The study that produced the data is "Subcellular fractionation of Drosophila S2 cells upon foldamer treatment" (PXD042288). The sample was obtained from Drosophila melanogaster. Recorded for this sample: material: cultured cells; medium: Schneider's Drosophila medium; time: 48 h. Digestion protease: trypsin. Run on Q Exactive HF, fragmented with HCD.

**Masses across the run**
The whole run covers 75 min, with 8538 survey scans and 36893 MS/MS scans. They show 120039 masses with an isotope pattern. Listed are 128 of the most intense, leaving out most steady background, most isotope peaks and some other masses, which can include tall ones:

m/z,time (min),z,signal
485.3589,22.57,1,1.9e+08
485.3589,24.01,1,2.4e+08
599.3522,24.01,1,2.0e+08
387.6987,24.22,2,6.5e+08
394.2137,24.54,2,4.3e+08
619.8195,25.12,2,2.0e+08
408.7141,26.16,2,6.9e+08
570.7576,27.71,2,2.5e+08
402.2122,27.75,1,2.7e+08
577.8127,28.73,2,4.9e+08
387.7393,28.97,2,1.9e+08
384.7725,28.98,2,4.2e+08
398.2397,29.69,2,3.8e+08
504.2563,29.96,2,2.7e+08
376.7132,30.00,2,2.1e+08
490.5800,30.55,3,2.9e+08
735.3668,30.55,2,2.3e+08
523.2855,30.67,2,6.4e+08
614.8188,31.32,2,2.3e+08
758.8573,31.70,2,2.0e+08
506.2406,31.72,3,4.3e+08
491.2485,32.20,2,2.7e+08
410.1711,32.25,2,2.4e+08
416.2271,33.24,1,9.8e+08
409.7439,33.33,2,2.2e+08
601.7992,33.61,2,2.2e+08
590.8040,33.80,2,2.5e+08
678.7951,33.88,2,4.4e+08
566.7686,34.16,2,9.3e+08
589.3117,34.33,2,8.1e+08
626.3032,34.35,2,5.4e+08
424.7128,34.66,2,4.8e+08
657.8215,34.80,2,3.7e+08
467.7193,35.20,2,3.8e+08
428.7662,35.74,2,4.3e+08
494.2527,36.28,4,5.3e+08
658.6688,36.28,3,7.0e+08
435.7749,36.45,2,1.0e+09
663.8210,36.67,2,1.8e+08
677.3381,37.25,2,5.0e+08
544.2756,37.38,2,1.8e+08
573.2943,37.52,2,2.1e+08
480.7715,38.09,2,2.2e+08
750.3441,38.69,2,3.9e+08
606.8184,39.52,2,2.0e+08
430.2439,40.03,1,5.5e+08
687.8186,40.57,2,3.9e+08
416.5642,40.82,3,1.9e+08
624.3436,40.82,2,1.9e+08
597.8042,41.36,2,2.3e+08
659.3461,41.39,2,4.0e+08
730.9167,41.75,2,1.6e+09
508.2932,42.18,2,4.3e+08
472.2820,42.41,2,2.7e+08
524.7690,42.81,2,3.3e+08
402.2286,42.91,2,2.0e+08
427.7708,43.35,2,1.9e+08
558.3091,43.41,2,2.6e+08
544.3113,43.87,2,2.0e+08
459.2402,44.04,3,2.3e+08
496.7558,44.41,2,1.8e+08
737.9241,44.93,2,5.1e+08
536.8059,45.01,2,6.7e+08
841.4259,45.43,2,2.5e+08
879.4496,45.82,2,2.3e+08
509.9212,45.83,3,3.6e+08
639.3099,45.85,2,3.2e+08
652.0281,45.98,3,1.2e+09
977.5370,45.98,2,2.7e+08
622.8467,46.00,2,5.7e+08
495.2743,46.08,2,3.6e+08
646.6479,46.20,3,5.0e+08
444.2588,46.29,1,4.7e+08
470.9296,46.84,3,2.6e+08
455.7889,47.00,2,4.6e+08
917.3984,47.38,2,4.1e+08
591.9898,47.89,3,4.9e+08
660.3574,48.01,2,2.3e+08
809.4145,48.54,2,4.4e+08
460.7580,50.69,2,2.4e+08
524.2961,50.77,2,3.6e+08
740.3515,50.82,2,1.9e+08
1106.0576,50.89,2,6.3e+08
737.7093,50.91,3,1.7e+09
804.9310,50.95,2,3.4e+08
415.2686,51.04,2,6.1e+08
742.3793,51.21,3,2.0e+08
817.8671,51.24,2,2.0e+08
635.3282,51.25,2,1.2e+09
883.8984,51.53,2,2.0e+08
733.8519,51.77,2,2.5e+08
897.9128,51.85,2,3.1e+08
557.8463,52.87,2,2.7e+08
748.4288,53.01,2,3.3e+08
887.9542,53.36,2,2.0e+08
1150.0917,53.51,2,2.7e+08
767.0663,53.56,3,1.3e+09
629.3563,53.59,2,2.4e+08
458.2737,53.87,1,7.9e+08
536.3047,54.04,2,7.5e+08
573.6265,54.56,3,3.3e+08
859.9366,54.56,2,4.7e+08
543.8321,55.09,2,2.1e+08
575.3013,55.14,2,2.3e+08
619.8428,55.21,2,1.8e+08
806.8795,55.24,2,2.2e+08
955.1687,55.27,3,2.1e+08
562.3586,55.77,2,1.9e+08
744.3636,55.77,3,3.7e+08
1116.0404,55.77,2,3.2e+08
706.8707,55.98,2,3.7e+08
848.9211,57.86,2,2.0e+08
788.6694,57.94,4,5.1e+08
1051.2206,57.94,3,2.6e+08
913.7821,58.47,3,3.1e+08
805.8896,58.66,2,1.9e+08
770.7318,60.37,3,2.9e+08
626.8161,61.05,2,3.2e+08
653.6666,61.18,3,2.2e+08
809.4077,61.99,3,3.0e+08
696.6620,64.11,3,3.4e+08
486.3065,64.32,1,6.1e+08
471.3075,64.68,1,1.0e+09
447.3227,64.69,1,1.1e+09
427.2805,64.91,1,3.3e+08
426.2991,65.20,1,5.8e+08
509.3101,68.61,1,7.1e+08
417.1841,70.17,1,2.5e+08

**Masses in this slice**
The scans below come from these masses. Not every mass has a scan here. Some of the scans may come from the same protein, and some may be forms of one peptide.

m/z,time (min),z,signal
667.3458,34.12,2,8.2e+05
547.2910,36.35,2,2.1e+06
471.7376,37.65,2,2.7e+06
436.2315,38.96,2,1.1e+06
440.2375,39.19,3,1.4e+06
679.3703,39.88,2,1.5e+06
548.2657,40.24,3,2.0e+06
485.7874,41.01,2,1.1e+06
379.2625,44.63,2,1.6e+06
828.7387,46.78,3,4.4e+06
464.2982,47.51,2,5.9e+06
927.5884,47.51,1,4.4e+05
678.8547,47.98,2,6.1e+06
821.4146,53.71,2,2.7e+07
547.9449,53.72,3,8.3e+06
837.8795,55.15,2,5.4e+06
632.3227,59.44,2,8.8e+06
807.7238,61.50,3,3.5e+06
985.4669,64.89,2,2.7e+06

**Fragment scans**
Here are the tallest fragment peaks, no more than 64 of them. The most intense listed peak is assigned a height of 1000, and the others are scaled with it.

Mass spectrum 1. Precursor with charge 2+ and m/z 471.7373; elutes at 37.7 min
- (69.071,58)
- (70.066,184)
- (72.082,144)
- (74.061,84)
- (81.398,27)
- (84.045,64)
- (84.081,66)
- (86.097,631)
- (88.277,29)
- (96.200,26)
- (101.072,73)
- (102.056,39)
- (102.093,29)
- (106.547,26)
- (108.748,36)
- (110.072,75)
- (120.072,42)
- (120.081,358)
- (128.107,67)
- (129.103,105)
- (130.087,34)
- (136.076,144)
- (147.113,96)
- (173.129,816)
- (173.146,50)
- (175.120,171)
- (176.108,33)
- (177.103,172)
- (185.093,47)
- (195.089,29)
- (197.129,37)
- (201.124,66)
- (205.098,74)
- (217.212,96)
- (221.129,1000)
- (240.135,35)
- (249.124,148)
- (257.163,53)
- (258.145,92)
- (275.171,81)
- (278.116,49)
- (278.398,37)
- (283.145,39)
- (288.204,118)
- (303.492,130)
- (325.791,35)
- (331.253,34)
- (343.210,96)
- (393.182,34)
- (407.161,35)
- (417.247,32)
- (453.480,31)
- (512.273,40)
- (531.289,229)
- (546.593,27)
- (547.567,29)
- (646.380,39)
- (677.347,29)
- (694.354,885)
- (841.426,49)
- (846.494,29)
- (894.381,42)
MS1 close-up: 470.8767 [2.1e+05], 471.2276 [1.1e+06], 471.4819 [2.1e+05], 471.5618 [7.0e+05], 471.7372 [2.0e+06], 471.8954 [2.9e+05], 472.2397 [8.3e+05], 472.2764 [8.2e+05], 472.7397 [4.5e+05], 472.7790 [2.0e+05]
Call: TFNEYIR
Posterior probability: 80%
Peak identities: 74.061: a1 | 84.045: imm(E-H2O) | 86.097: imm(L/I) | 102.056: imm(E) | 120.081: imm(F) | 136.076: imm(Y) | 175.120: y1 | 221.129: a2 | 249.124: b2 | 288.204: y2 | 694.354: y5 | 841.426: y6

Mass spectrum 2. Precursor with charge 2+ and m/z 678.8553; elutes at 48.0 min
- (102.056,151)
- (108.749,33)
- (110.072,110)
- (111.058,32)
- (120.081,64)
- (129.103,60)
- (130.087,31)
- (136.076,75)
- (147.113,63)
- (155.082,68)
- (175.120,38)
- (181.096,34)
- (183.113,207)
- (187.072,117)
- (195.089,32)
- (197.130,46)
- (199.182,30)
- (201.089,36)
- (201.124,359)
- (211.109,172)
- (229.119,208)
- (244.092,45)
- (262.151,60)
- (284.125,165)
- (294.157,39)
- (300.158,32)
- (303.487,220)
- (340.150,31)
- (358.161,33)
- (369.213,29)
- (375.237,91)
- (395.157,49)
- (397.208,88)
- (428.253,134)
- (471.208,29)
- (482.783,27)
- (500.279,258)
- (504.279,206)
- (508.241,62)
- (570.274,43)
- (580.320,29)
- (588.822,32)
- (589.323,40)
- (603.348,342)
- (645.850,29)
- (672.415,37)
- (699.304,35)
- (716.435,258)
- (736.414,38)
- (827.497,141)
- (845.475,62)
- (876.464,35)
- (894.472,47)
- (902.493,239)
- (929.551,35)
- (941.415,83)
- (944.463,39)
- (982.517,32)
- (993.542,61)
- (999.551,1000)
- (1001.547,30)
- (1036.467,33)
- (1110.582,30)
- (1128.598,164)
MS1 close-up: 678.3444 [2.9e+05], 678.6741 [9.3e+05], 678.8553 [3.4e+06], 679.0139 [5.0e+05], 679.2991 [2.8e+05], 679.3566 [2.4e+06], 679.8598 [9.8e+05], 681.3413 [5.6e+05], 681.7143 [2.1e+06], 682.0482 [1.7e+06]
Call: EVEPGEIVELSR
Posterior probability: 99%
Peak identities: 102.056: a1 | 155.082: internal PG | 175.120: y1 | 187.072: internal GE | 201.124: a2 | 211.109: b2-H2O | 229.119: b2 | 262.151: y2 | 284.125: internal EPG | 300.158: internal GEI | 340.150: b3-H2O | 358.161: b3 | 375.237: y3 | 397.208: internal PGEI | 500.279: y9++ | 504.279: y4 | 603.348: y5 | 716.435: y6 | 845.475: y7 | 902.493: y8 | 982.517: y9-NH3 | 999.551: y9 | 1110.582: y10-H2O | 1128.598: y10
Further peaks fit a co-eluting peptide: GHVFEENQVVGTPM[Oxidation]FVVK, charge 3, m/z 678.34; its peaks: 147.113: y1 | 195.089: b2 | 294.157: b3 | 736.414: y6 | 894.472: y8 | 941.415: b8 | 993.542: y9

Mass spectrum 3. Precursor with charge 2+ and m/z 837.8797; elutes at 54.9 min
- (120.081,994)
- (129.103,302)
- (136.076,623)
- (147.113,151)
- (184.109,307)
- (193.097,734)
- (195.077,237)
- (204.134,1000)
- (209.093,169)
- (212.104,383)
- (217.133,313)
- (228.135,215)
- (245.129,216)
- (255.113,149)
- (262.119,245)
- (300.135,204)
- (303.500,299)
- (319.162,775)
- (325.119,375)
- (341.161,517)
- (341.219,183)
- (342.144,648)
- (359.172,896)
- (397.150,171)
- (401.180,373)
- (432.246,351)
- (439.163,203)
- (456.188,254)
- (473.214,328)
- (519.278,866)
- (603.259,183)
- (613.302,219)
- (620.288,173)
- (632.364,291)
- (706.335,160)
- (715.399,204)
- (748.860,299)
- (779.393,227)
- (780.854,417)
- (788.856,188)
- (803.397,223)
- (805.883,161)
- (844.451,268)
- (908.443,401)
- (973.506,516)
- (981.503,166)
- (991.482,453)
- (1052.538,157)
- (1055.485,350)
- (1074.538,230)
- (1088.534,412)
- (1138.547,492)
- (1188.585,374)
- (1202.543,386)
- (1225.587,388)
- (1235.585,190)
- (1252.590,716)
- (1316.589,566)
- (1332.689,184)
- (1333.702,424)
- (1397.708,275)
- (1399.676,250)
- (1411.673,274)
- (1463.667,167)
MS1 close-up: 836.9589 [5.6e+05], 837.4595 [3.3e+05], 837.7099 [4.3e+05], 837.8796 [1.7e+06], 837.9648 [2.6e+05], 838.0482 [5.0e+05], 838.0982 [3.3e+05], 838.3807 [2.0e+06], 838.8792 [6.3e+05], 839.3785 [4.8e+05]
Call: NPFNFM[Oxidation]EM[Oxidation]ISLDGK
Posterior probability: 99%
Peak identities: 120.081: imm(F) | 129.103: y1-H2O | 147.113: y1 | 184.109: a2 | 195.077: b2-NH3 | 204.134: y2 | 212.104: b2 | 217.133: internal PF-CO | 245.129: internal PF | 262.119: internal FN | 319.162: y3 | 341.161: b3-H2O | 342.144: b3-NH3 | 359.172: b3 | 432.246: y4 | 456.188: b4-NH3 | 473.214: b4 | 519.278: y5 | 603.259: b5-NH3 | 620.288: b5 | 632.364: y6 | 715.399: y7-CH4SO | 748.860: y13-CH4SO++ | 779.393: y7 | 780.854: y13++ | 805.883: parent-CH4SO++ | 908.443: y8 | 991.482: y9-CH4SO | 1055.485: y9 | 1138.547: y10-CH4SO | 1202.543: y10 | 1252.590: y11-CH4SO | 1316.589: y11 | 1463.667: y12

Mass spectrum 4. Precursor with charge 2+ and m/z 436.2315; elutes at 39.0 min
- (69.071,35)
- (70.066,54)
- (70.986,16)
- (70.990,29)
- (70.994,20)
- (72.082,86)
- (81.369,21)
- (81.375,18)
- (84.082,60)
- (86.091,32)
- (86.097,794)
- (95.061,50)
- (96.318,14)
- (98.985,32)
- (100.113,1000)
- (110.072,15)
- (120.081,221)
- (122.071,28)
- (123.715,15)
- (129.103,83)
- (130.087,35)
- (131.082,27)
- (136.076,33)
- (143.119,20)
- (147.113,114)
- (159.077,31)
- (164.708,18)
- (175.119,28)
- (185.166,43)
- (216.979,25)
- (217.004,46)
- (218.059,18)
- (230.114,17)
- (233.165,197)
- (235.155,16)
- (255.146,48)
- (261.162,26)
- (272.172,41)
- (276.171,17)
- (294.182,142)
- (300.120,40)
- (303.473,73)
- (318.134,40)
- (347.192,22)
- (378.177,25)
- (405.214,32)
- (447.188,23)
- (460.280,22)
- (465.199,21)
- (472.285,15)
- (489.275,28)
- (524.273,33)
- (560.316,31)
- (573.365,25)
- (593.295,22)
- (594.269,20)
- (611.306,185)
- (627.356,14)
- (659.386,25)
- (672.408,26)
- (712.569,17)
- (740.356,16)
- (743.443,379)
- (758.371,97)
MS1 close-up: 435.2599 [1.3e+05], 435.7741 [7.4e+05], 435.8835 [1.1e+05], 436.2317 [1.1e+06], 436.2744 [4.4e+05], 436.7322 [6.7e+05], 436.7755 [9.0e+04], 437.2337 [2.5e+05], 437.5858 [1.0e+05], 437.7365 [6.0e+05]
Call: IFSTEFK
Posterior probability: 99%
Peak identities: 84.082: imm(K-NH3) | 86.097: imm(L/I) | 120.081: imm(F) | 129.103: y1-H2O | 130.087: y1-NH3 | 147.113: y1 | 233.165: a2 | 261.162: b2 | 276.171: y2-H2O | 294.182: y2 | 405.214: y3-H2O | 465.199: internal FSTE | 524.273: y4 | 593.295: y5-H2O | 611.306: y5 | 758.371: y6

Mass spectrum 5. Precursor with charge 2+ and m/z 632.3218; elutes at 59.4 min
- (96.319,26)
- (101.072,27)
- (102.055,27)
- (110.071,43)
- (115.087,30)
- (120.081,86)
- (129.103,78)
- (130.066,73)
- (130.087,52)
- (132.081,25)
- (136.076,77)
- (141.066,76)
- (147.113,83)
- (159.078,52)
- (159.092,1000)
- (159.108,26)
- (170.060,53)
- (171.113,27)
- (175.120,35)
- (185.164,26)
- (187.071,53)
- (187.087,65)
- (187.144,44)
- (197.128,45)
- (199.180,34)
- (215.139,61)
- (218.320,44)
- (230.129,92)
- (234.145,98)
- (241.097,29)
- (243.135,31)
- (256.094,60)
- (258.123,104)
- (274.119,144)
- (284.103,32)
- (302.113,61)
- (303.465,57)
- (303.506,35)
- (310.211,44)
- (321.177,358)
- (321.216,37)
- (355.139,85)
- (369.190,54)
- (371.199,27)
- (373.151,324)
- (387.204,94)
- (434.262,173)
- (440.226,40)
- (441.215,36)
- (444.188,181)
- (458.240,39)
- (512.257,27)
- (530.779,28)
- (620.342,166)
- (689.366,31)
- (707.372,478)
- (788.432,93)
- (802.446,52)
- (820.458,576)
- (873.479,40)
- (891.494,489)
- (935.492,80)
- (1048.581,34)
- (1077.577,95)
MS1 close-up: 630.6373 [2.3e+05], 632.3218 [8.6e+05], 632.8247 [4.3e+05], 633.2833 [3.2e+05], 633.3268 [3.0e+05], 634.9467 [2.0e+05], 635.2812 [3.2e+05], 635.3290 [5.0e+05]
Call: ADWALSWISSK
Posterior probability: 99%
Peak identities: 129.103: y1-H2O | 130.087: y1-NH3 | 147.113: y1 | 159.078: a2 | 159.092: imm(W) | 187.071: b2 | 230.129: internal WA-CO | 234.145: y2 | 258.123: internal WA | 274.119: internal SW | 302.113: internal DW | 321.177: y3 | 355.139: b3-H2O | 369.190: internal LSW-H2O | 373.151: b3 | 387.204: internal LSW | 434.262: y4 | 444.188: b4 | 458.240: internal WALS | 530.779: y9-NH3++ | 620.342: y5 | 689.366: y6-H2O | 707.372: y6 | 802.446: y7-H2O | 820.458: y7 | 873.479: y8-H2O | 891.494: y8 | 1077.577: y9

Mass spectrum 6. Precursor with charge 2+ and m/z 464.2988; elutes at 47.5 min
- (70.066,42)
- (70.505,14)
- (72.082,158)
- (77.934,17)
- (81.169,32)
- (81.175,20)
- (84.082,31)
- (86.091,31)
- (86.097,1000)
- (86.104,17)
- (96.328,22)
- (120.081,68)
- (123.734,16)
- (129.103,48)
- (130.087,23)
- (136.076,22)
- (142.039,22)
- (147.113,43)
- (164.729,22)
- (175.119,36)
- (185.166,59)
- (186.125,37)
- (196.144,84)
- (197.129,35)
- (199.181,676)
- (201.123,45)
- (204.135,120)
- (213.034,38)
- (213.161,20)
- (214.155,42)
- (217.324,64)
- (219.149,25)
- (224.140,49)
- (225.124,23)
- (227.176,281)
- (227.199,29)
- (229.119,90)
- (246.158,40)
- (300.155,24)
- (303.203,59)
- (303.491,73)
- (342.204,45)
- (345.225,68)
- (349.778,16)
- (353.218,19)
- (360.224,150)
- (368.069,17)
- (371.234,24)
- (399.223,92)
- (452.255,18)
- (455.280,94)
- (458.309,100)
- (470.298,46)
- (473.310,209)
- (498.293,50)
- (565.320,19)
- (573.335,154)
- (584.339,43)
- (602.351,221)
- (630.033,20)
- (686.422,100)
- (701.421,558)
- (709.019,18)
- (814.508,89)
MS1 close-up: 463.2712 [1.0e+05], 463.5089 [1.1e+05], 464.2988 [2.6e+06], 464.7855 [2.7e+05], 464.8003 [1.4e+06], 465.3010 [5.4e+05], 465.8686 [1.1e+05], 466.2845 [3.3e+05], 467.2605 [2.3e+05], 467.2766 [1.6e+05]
Call: LLVELGVGK
Posterior probability: 99%
Peak identities: 72.082: imm(V) | 84.082: imm(K-NH3) | 86.097: imm(L/I) | 129.103: y1-H2O | 130.087: y1-NH3 | 147.113: y1 | 185.166: internal LV-CO | 186.125: y2-H2O | 199.181: a2 | 201.123: internal VE-CO | 204.135: y2 | 213.161: internal LV | 227.176: b2 | 229.119: internal VE | 300.155: internal ELG | 303.203: y3 | 342.204: internal LVE | 360.224: y4 | 399.223: internal VELG | 473.310: y5 | 584.339: y6-H2O | 602.351: y6 | 701.421: y7 | 814.508: y8

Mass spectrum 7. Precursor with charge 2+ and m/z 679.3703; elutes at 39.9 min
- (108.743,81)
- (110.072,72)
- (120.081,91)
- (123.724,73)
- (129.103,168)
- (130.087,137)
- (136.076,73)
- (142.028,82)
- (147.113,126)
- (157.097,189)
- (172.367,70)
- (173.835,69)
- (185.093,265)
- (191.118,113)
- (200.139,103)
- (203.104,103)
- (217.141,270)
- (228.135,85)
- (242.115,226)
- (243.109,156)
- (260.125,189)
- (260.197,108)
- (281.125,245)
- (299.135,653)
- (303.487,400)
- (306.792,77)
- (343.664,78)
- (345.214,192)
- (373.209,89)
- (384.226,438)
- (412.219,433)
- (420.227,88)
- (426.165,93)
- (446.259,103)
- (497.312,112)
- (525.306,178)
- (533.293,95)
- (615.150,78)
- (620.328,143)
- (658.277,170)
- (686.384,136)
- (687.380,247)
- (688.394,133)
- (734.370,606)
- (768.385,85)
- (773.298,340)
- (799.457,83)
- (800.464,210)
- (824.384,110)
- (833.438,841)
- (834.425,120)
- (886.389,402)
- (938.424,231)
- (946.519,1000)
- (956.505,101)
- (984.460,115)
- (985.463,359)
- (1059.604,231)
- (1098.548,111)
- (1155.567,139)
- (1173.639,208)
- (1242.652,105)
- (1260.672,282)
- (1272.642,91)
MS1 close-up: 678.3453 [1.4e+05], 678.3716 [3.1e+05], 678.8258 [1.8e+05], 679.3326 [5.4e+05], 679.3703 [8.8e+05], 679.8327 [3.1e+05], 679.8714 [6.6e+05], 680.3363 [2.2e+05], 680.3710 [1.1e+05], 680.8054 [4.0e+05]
Call: PSNILVNSSGEIK
Posterior probability: 99%
Peak identities: 129.103: y1-H2O | 130.087: y1-NH3 | 147.113: y1 | 157.097: a2 | 185.093: b2 | 200.139: internal NI-CO | 228.135: internal NI | 260.197: y2 | 281.125: b3-H2O | 299.135: b3 | 384.226: a4 | 412.219: b4 | 446.259: y4 | 497.312: a5 | 525.306: b5 | 533.293: y5 | 620.328: y6 | 734.370: y7 | 833.438: y8 | 946.519: y9 | 1059.604: y10 | 1098.548: b11 | 1173.639: y11 | 1260.672: y12

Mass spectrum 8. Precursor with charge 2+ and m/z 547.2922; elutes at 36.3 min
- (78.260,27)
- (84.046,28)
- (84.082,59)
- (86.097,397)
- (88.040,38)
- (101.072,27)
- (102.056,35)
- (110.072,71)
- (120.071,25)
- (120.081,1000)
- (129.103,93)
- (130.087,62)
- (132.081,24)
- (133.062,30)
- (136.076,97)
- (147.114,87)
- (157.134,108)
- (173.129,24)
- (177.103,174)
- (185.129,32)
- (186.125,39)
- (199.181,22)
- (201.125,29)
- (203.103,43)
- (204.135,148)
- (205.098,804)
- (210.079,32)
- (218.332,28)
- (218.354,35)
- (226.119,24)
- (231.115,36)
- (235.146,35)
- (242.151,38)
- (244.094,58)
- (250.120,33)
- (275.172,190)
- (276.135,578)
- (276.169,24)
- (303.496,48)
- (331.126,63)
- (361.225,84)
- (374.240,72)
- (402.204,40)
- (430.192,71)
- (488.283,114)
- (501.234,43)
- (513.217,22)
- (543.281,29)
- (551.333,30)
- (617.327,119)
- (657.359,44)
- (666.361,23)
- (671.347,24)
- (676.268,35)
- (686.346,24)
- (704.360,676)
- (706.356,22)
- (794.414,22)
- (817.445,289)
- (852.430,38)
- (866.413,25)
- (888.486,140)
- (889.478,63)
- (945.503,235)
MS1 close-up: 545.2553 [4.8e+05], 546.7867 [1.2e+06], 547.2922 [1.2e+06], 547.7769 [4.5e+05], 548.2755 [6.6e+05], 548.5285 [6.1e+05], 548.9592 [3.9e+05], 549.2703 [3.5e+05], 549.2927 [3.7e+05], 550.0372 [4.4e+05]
Call: FGALSENVAGK isolated at M+1
Posterior probability: 99%
Peak identities: 84.046: imm(E-H2O) | 84.082: imm(K-NH3) | 86.097: imm(L/I) | 102.056: imm(E) | 120.081: imm(F) | 129.103: y1-H2O | 130.087: y1-NH3 | 147.114: y1 | 157.134: internal AL-CO | 173.129: internal LS-CO | 177.103: a2 | 185.129: internal AL | 186.125: y2-H2O | 201.125: internal LS | 204.135: y2 | 205.098: b2 | 242.151: internal GAL | 244.094: internal EN | 275.172: y3 | 276.135: b3 | 331.126: internal SEN | 374.240: y4 | 430.192: internal SENV | 488.283: y5 | 617.327: y6 | 686.346: y7-H2O | 704.360: y7 | 817.445: y8 | 888.486: y9 | 945.503: y10

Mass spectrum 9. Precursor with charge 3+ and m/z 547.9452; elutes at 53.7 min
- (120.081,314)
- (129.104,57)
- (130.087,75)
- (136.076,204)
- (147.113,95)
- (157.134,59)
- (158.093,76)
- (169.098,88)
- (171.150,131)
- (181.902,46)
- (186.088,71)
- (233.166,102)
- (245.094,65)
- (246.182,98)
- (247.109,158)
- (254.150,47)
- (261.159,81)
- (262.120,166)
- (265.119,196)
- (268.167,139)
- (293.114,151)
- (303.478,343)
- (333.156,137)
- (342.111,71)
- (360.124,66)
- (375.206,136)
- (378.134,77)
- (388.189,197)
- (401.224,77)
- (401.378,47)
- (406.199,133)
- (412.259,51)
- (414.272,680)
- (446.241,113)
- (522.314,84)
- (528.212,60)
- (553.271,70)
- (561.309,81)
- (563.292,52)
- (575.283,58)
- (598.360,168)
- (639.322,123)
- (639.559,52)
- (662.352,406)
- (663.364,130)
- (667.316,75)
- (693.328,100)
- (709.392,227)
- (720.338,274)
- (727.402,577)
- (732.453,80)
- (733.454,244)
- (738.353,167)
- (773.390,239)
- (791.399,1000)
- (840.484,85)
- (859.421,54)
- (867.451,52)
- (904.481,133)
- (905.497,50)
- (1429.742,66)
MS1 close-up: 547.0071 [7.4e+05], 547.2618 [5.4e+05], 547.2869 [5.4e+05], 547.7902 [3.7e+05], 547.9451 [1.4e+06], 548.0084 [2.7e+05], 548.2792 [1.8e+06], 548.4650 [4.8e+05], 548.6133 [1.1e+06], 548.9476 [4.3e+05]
Call: EYLFNAIETM[Oxidation]PAVK
Posterior probability: 99%
Peak identities: 120.081: imm(F) | 129.104: y1-H2O | 130.087: y1-NH3 | 136.076: imm(Y) | 147.113: y1 | 158.093: internal NA-CO | 169.098: internal PA | 186.088: internal NA | 233.166: internal LF-CO | 245.094: internal M[Oxidation]P | 246.182: y2 | 261.159: internal LF | 262.120: internal FN | 265.119: a2 | 268.167: internal PAV | 293.114: b2 | 333.156: internal FNA | 360.124: internal ETM[Oxidation]-H2O | 375.206: internal LFN | 378.134: internal ETM[Oxidation] | 388.189: b3-H2O | 406.199: b3 | 414.272: y4 | 446.241: internal LFNA | 553.271: b4 | 561.309: y5 | 598.360: y6-CH4SO | 662.352: y6 | 667.316: b5 | 720.338: b6-H2O | 727.402: y7-CH4SO | 738.353: b6 | 773.390: y7-H2O | 791.399: y7 | 840.484: y8-CH4SO | 904.481: y8

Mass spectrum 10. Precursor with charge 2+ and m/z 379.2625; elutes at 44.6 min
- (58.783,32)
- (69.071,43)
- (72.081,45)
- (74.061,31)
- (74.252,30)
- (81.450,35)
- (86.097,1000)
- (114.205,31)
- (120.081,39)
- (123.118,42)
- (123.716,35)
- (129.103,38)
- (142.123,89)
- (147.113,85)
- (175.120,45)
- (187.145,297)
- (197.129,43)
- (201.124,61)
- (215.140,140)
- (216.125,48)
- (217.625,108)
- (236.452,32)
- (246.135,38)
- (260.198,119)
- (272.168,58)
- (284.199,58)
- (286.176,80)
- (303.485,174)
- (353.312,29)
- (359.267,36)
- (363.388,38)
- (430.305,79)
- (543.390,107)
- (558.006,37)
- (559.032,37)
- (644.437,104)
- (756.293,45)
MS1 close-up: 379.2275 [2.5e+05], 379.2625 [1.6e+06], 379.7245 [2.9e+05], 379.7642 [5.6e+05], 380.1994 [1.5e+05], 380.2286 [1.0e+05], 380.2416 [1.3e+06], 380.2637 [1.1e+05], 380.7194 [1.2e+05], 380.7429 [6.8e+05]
Call: ITLAVLK
Posterior probability: 98%
Peak identities: 72.081: imm(V) | 74.061: imm(T) | 86.097: imm(L/I) | 129.103: y1-H2O | 147.113: y1 | 187.145: a2 | 197.129: b2-H2O | 215.140: b2 | 260.198: y2 | 284.199: internal LAV | 286.176: internal TLA | 359.267: y3 | 430.305: y4 | 543.390: y5 | 644.437: y6

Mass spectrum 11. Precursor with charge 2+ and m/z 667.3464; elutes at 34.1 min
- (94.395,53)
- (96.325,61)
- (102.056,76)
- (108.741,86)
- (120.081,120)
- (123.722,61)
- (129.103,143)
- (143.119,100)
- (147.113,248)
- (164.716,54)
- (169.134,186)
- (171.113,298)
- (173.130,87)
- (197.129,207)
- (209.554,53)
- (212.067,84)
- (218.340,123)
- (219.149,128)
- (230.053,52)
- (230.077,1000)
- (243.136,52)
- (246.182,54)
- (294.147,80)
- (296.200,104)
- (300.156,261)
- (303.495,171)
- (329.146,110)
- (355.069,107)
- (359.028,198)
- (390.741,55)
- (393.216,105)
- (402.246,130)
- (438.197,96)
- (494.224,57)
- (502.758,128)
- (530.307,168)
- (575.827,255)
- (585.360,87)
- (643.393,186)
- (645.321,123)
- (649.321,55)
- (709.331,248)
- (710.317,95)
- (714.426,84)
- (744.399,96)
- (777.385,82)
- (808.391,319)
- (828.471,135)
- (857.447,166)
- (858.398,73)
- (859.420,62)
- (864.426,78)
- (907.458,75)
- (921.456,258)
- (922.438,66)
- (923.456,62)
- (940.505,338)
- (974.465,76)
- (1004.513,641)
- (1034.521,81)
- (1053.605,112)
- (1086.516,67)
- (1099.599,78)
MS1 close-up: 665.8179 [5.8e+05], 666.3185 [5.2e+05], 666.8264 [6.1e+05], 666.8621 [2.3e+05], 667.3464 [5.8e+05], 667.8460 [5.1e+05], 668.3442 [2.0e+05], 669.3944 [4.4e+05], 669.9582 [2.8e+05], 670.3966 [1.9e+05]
Call: LGELGSGNGGVVM[Oxidation]K
Posterior probability: 95%
Peak identities: 102.056: imm(E) | 129.103: y1-H2O | 143.119: a2 | 147.113: y1 | 171.113: b2 | 294.147: y2 | 300.156: b3 | 393.216: y3 | 777.385: y8 | 857.447: y10-CH4SO | 864.426: y9 | 921.456: y10 | 923.456: b11-H2O | 1034.521: y11

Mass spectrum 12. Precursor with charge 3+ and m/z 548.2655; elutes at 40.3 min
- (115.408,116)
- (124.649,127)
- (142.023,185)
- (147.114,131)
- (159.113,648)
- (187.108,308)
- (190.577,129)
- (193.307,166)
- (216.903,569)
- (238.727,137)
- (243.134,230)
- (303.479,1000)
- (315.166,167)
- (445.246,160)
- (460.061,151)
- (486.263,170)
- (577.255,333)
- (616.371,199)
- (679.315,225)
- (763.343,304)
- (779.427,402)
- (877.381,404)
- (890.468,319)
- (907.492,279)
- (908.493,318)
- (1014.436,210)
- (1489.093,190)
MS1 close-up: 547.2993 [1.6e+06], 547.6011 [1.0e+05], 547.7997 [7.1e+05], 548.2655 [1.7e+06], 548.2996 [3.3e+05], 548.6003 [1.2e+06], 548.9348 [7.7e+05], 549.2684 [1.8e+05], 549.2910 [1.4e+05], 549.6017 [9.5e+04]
Call: no confident match

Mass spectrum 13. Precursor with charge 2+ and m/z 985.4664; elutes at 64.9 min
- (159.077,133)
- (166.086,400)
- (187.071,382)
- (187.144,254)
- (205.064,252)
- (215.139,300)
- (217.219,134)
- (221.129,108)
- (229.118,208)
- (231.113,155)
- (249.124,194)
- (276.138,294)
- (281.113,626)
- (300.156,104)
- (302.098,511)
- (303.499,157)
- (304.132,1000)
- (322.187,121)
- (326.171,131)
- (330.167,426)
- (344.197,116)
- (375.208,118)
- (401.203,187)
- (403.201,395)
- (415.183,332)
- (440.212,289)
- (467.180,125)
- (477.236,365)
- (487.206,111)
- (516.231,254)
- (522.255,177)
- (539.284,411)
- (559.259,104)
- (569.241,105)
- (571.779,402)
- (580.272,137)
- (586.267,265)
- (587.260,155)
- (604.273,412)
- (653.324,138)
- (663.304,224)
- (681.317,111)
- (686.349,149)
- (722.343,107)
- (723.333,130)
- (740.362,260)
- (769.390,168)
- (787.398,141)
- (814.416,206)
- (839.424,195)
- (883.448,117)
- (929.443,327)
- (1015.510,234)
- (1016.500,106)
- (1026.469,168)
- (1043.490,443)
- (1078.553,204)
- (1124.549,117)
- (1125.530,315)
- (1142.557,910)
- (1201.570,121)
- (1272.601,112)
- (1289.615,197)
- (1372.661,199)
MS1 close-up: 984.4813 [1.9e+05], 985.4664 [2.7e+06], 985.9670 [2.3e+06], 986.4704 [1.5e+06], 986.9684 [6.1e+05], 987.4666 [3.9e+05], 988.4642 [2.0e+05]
Call: M[Oxidation]GVVSNPLDNVFTLDADF
Posterior probability: 99%
Peak identities: 159.077: internal DA-CO | 166.086: y1 | 187.071: internal DA | 187.144: internal TL-CO | 205.064: b2 | 215.139: internal TL | 221.129: internal FT-CO | 229.118: internal LD | 231.113: internal FT-H2O | 249.124: internal FT | 276.138: a3 | 281.113: y2 | 300.156: internal LDA | 302.098: internal DAD | 304.132: b3 | 326.171: internal PLD | 330.167: internal TLD | 375.208: a4 | 401.203: internal TLDA | 403.201: b4 | 415.183: internal LDAD | 440.212: internal NPLD | 467.180: y4 | 477.236: internal FTLD | 539.284: internal PLDNV | 580.272: y5 | 586.267: b6-H2O | 587.260: b6-NH3 | 604.273: b6 | 663.304: y6-H2O | 681.317: y6 | 686.349: internal PLDNVF | 814.416: b8 | 929.443: b9 | 1026.469: b10-NH3 | 1043.490: b10 | 1078.553: b11-CH4SO | 1124.549: b11-H2O | 1125.530: b11-NH3 | 1142.557: b11 | 1272.601: b12-NH3 | 1289.615: b12 | 1372.661: b13-H2O

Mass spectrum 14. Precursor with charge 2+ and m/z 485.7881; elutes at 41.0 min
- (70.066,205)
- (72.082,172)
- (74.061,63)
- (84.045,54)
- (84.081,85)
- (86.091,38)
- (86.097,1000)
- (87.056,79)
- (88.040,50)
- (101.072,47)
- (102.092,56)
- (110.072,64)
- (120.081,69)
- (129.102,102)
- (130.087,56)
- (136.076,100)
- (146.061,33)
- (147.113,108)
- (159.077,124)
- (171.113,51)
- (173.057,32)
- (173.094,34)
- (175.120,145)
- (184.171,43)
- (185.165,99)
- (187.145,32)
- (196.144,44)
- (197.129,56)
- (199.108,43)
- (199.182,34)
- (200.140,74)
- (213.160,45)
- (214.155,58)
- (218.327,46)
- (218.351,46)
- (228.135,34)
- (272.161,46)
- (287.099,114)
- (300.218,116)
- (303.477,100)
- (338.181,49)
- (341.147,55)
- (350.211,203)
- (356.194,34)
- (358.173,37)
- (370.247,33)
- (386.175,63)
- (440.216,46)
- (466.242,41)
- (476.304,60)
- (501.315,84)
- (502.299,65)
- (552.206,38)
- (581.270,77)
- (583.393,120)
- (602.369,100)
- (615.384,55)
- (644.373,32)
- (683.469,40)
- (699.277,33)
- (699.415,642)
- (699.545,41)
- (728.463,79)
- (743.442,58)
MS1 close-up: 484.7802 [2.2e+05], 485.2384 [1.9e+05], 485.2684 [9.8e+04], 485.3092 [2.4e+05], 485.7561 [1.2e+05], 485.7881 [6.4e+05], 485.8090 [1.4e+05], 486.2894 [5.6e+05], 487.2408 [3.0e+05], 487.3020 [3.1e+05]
Call: TGLPTNVLR
Posterior probability: 99%
Peak identities: 70.066: imm(P) | 72.082: imm(V) | 74.061: a1 | 86.097: imm(L/I) | 87.056: imm(N) | 159.077: b2 | 171.113: internal GL | 175.120: y1 | 185.165: internal VL-CO | 199.108: internal PT | 213.160: internal VL | 272.161: b3 | 350.211: y6++ | 370.247: y3-NH3 | 501.315: y4 | 602.369: y5 | 699.415: y6

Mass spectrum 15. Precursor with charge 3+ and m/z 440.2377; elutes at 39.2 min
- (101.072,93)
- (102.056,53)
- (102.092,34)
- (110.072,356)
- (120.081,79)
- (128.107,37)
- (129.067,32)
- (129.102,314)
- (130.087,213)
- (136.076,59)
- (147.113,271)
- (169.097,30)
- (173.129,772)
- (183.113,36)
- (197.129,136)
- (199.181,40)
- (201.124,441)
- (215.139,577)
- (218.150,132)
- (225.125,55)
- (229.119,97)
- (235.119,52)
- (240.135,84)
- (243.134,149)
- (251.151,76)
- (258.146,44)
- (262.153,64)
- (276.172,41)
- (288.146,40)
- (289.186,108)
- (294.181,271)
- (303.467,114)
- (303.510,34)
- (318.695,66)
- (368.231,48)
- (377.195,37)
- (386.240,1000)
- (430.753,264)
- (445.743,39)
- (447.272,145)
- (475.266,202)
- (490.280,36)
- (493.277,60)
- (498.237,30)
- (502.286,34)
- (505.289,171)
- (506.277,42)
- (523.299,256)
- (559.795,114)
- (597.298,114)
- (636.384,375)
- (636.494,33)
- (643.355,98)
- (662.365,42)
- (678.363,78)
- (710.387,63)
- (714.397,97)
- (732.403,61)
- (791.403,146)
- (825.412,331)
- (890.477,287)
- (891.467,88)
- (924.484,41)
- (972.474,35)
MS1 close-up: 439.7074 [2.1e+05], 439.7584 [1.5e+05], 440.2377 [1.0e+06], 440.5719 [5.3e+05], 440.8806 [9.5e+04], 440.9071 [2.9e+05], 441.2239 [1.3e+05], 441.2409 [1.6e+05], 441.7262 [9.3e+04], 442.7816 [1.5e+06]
Call: TVDIVERPDFK
Posterior probability: 99%
Peak identities: 102.056: imm(E) | 120.081: imm(F) | 129.102: y1-H2O | 130.087: y1-NH3 | 147.113: y1 | 173.129: a2 | 183.113: b2-H2O | 201.124: b2 | 276.172: y2-H2O | 294.181: y2 | 445.743: y7++ | 493.277: y8-H2O++ | 502.286: y8++ | 559.795: y9++ | 662.365: y5 | 791.403: y6 | 890.477: y7

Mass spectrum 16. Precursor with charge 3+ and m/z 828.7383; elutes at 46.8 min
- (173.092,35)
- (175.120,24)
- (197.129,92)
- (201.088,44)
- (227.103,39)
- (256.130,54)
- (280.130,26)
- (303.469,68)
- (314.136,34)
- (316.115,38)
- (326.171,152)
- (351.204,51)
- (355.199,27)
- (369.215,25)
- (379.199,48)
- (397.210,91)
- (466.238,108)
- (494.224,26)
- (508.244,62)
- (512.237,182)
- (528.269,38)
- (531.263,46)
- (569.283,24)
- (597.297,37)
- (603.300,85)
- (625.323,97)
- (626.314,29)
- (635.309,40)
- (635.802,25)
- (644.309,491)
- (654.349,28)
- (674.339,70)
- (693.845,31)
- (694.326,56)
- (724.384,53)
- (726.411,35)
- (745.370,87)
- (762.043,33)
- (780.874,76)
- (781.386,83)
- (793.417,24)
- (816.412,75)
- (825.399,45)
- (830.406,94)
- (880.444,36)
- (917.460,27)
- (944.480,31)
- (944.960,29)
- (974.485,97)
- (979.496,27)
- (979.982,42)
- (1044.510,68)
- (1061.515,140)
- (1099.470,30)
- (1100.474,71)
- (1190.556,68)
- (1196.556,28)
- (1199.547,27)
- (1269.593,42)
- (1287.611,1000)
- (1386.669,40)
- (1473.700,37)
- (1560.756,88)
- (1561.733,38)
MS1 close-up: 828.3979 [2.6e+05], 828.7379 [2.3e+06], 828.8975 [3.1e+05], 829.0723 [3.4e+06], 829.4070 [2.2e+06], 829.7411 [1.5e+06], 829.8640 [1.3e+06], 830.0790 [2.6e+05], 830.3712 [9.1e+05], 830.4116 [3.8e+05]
Call: EAPVEADIVSSVPESGTAAAHGYAR
Posterior probability: 99%
Peak identities: 173.092: a2 | 175.120: y1 | 197.129: internal PV | 201.088: b2 | 227.103: internal PE | 280.130: b3-H2O | 314.136: internal PES | 316.115: internal EAD | 326.171: internal PVE | 369.215: a4 | 379.199: b4-H2O | 397.210: b4 | 466.238: y4 | 508.244: b5-H2O | 512.237: internal PVEAD | 531.263: y11++ | 597.297: b6 | 603.300: y5 | 625.323: internal PVEADI | 635.309: y13-H2O++ | 635.802: y13-NH3++ | 644.309: y13++ | 674.339: y6 | 693.845: y14++ | 745.370: y7 | 762.043: y23+++ | 780.874: y16++ | 816.412: y8 | 825.399: b8 | 830.406: y17++ | 917.460: y9 | 944.480: y19++ | 974.485: y10 | 979.982: y20++ | 1044.510: y21++ | 1061.515: y11 | 1190.556: y12 | 1269.593: y13-H2O | 1287.611: y13 | 1386.669: y14 | 1473.700: y15 | 1560.756: y16

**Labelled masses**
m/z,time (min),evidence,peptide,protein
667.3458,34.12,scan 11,LGELGSGNGGVVM[Oxidation]K,Dsor1
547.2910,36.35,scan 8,FGALSENVAGK isolated at M+1,Prat
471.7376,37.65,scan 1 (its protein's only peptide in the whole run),TFNEYIR (uncertain),"ORF2, if the peptide is right (rests on one peptide)"
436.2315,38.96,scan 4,IFSTEFK,Dsor1
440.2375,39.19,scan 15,TVDIVERPDFK,Prat
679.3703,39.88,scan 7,PSNILVNSSGEIK,Dsor1
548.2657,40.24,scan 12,unassigned,-
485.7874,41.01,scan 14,TGLPTNVLR,LTV1
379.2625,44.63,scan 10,ITLAVLK,Dsor1
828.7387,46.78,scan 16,EAPVEADIVSSVPESGTAAAHGYAR,Prat
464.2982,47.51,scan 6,LLVELGVGK,RnrS
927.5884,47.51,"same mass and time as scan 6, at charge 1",LLVELGVGK,RnrS
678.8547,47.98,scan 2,EVEPGEIVELSR,Prat
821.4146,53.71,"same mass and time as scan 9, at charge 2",EYLFNAIETM[Oxidation]PAVK,RnrS
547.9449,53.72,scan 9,EYLFNAIETM[Oxidation]PAVK,RnrS
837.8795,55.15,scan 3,NPFNFM[Oxidation]EM[Oxidation]ISLDGK,RnrS
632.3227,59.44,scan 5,ADWALSWISSK,RnrS
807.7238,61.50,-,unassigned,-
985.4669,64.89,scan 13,M[Oxidation]GVVSNPLDNVFTLDADF,RnrS

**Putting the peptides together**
- Scans 2, 8, 15 and 16: 4 peptides of Amidophosphoribosyltransferase (Prat, Q27601). These scans cover residues 290-301, 306-316, 354-378 and 414-424 of its 546 residues.
- Scans 3, 5, 6, 9 and 13: 5 peptides of Ribonucleoside-diphosphate reductase subunit M2 (RnrS, P48592). These scans cover residues 195-208, 211-221, 335-343, 349-362 and 376-393 of its 393 residues.
- Scans 4, 7, 10 and 11: 4 peptides of Dual specificity mitogen-activated protein kinase kinase dSOR1 (Dsor1, Q24324). These scans cover residues 90-103, 188-194, 212-224 and 332-338 of its 396 residues.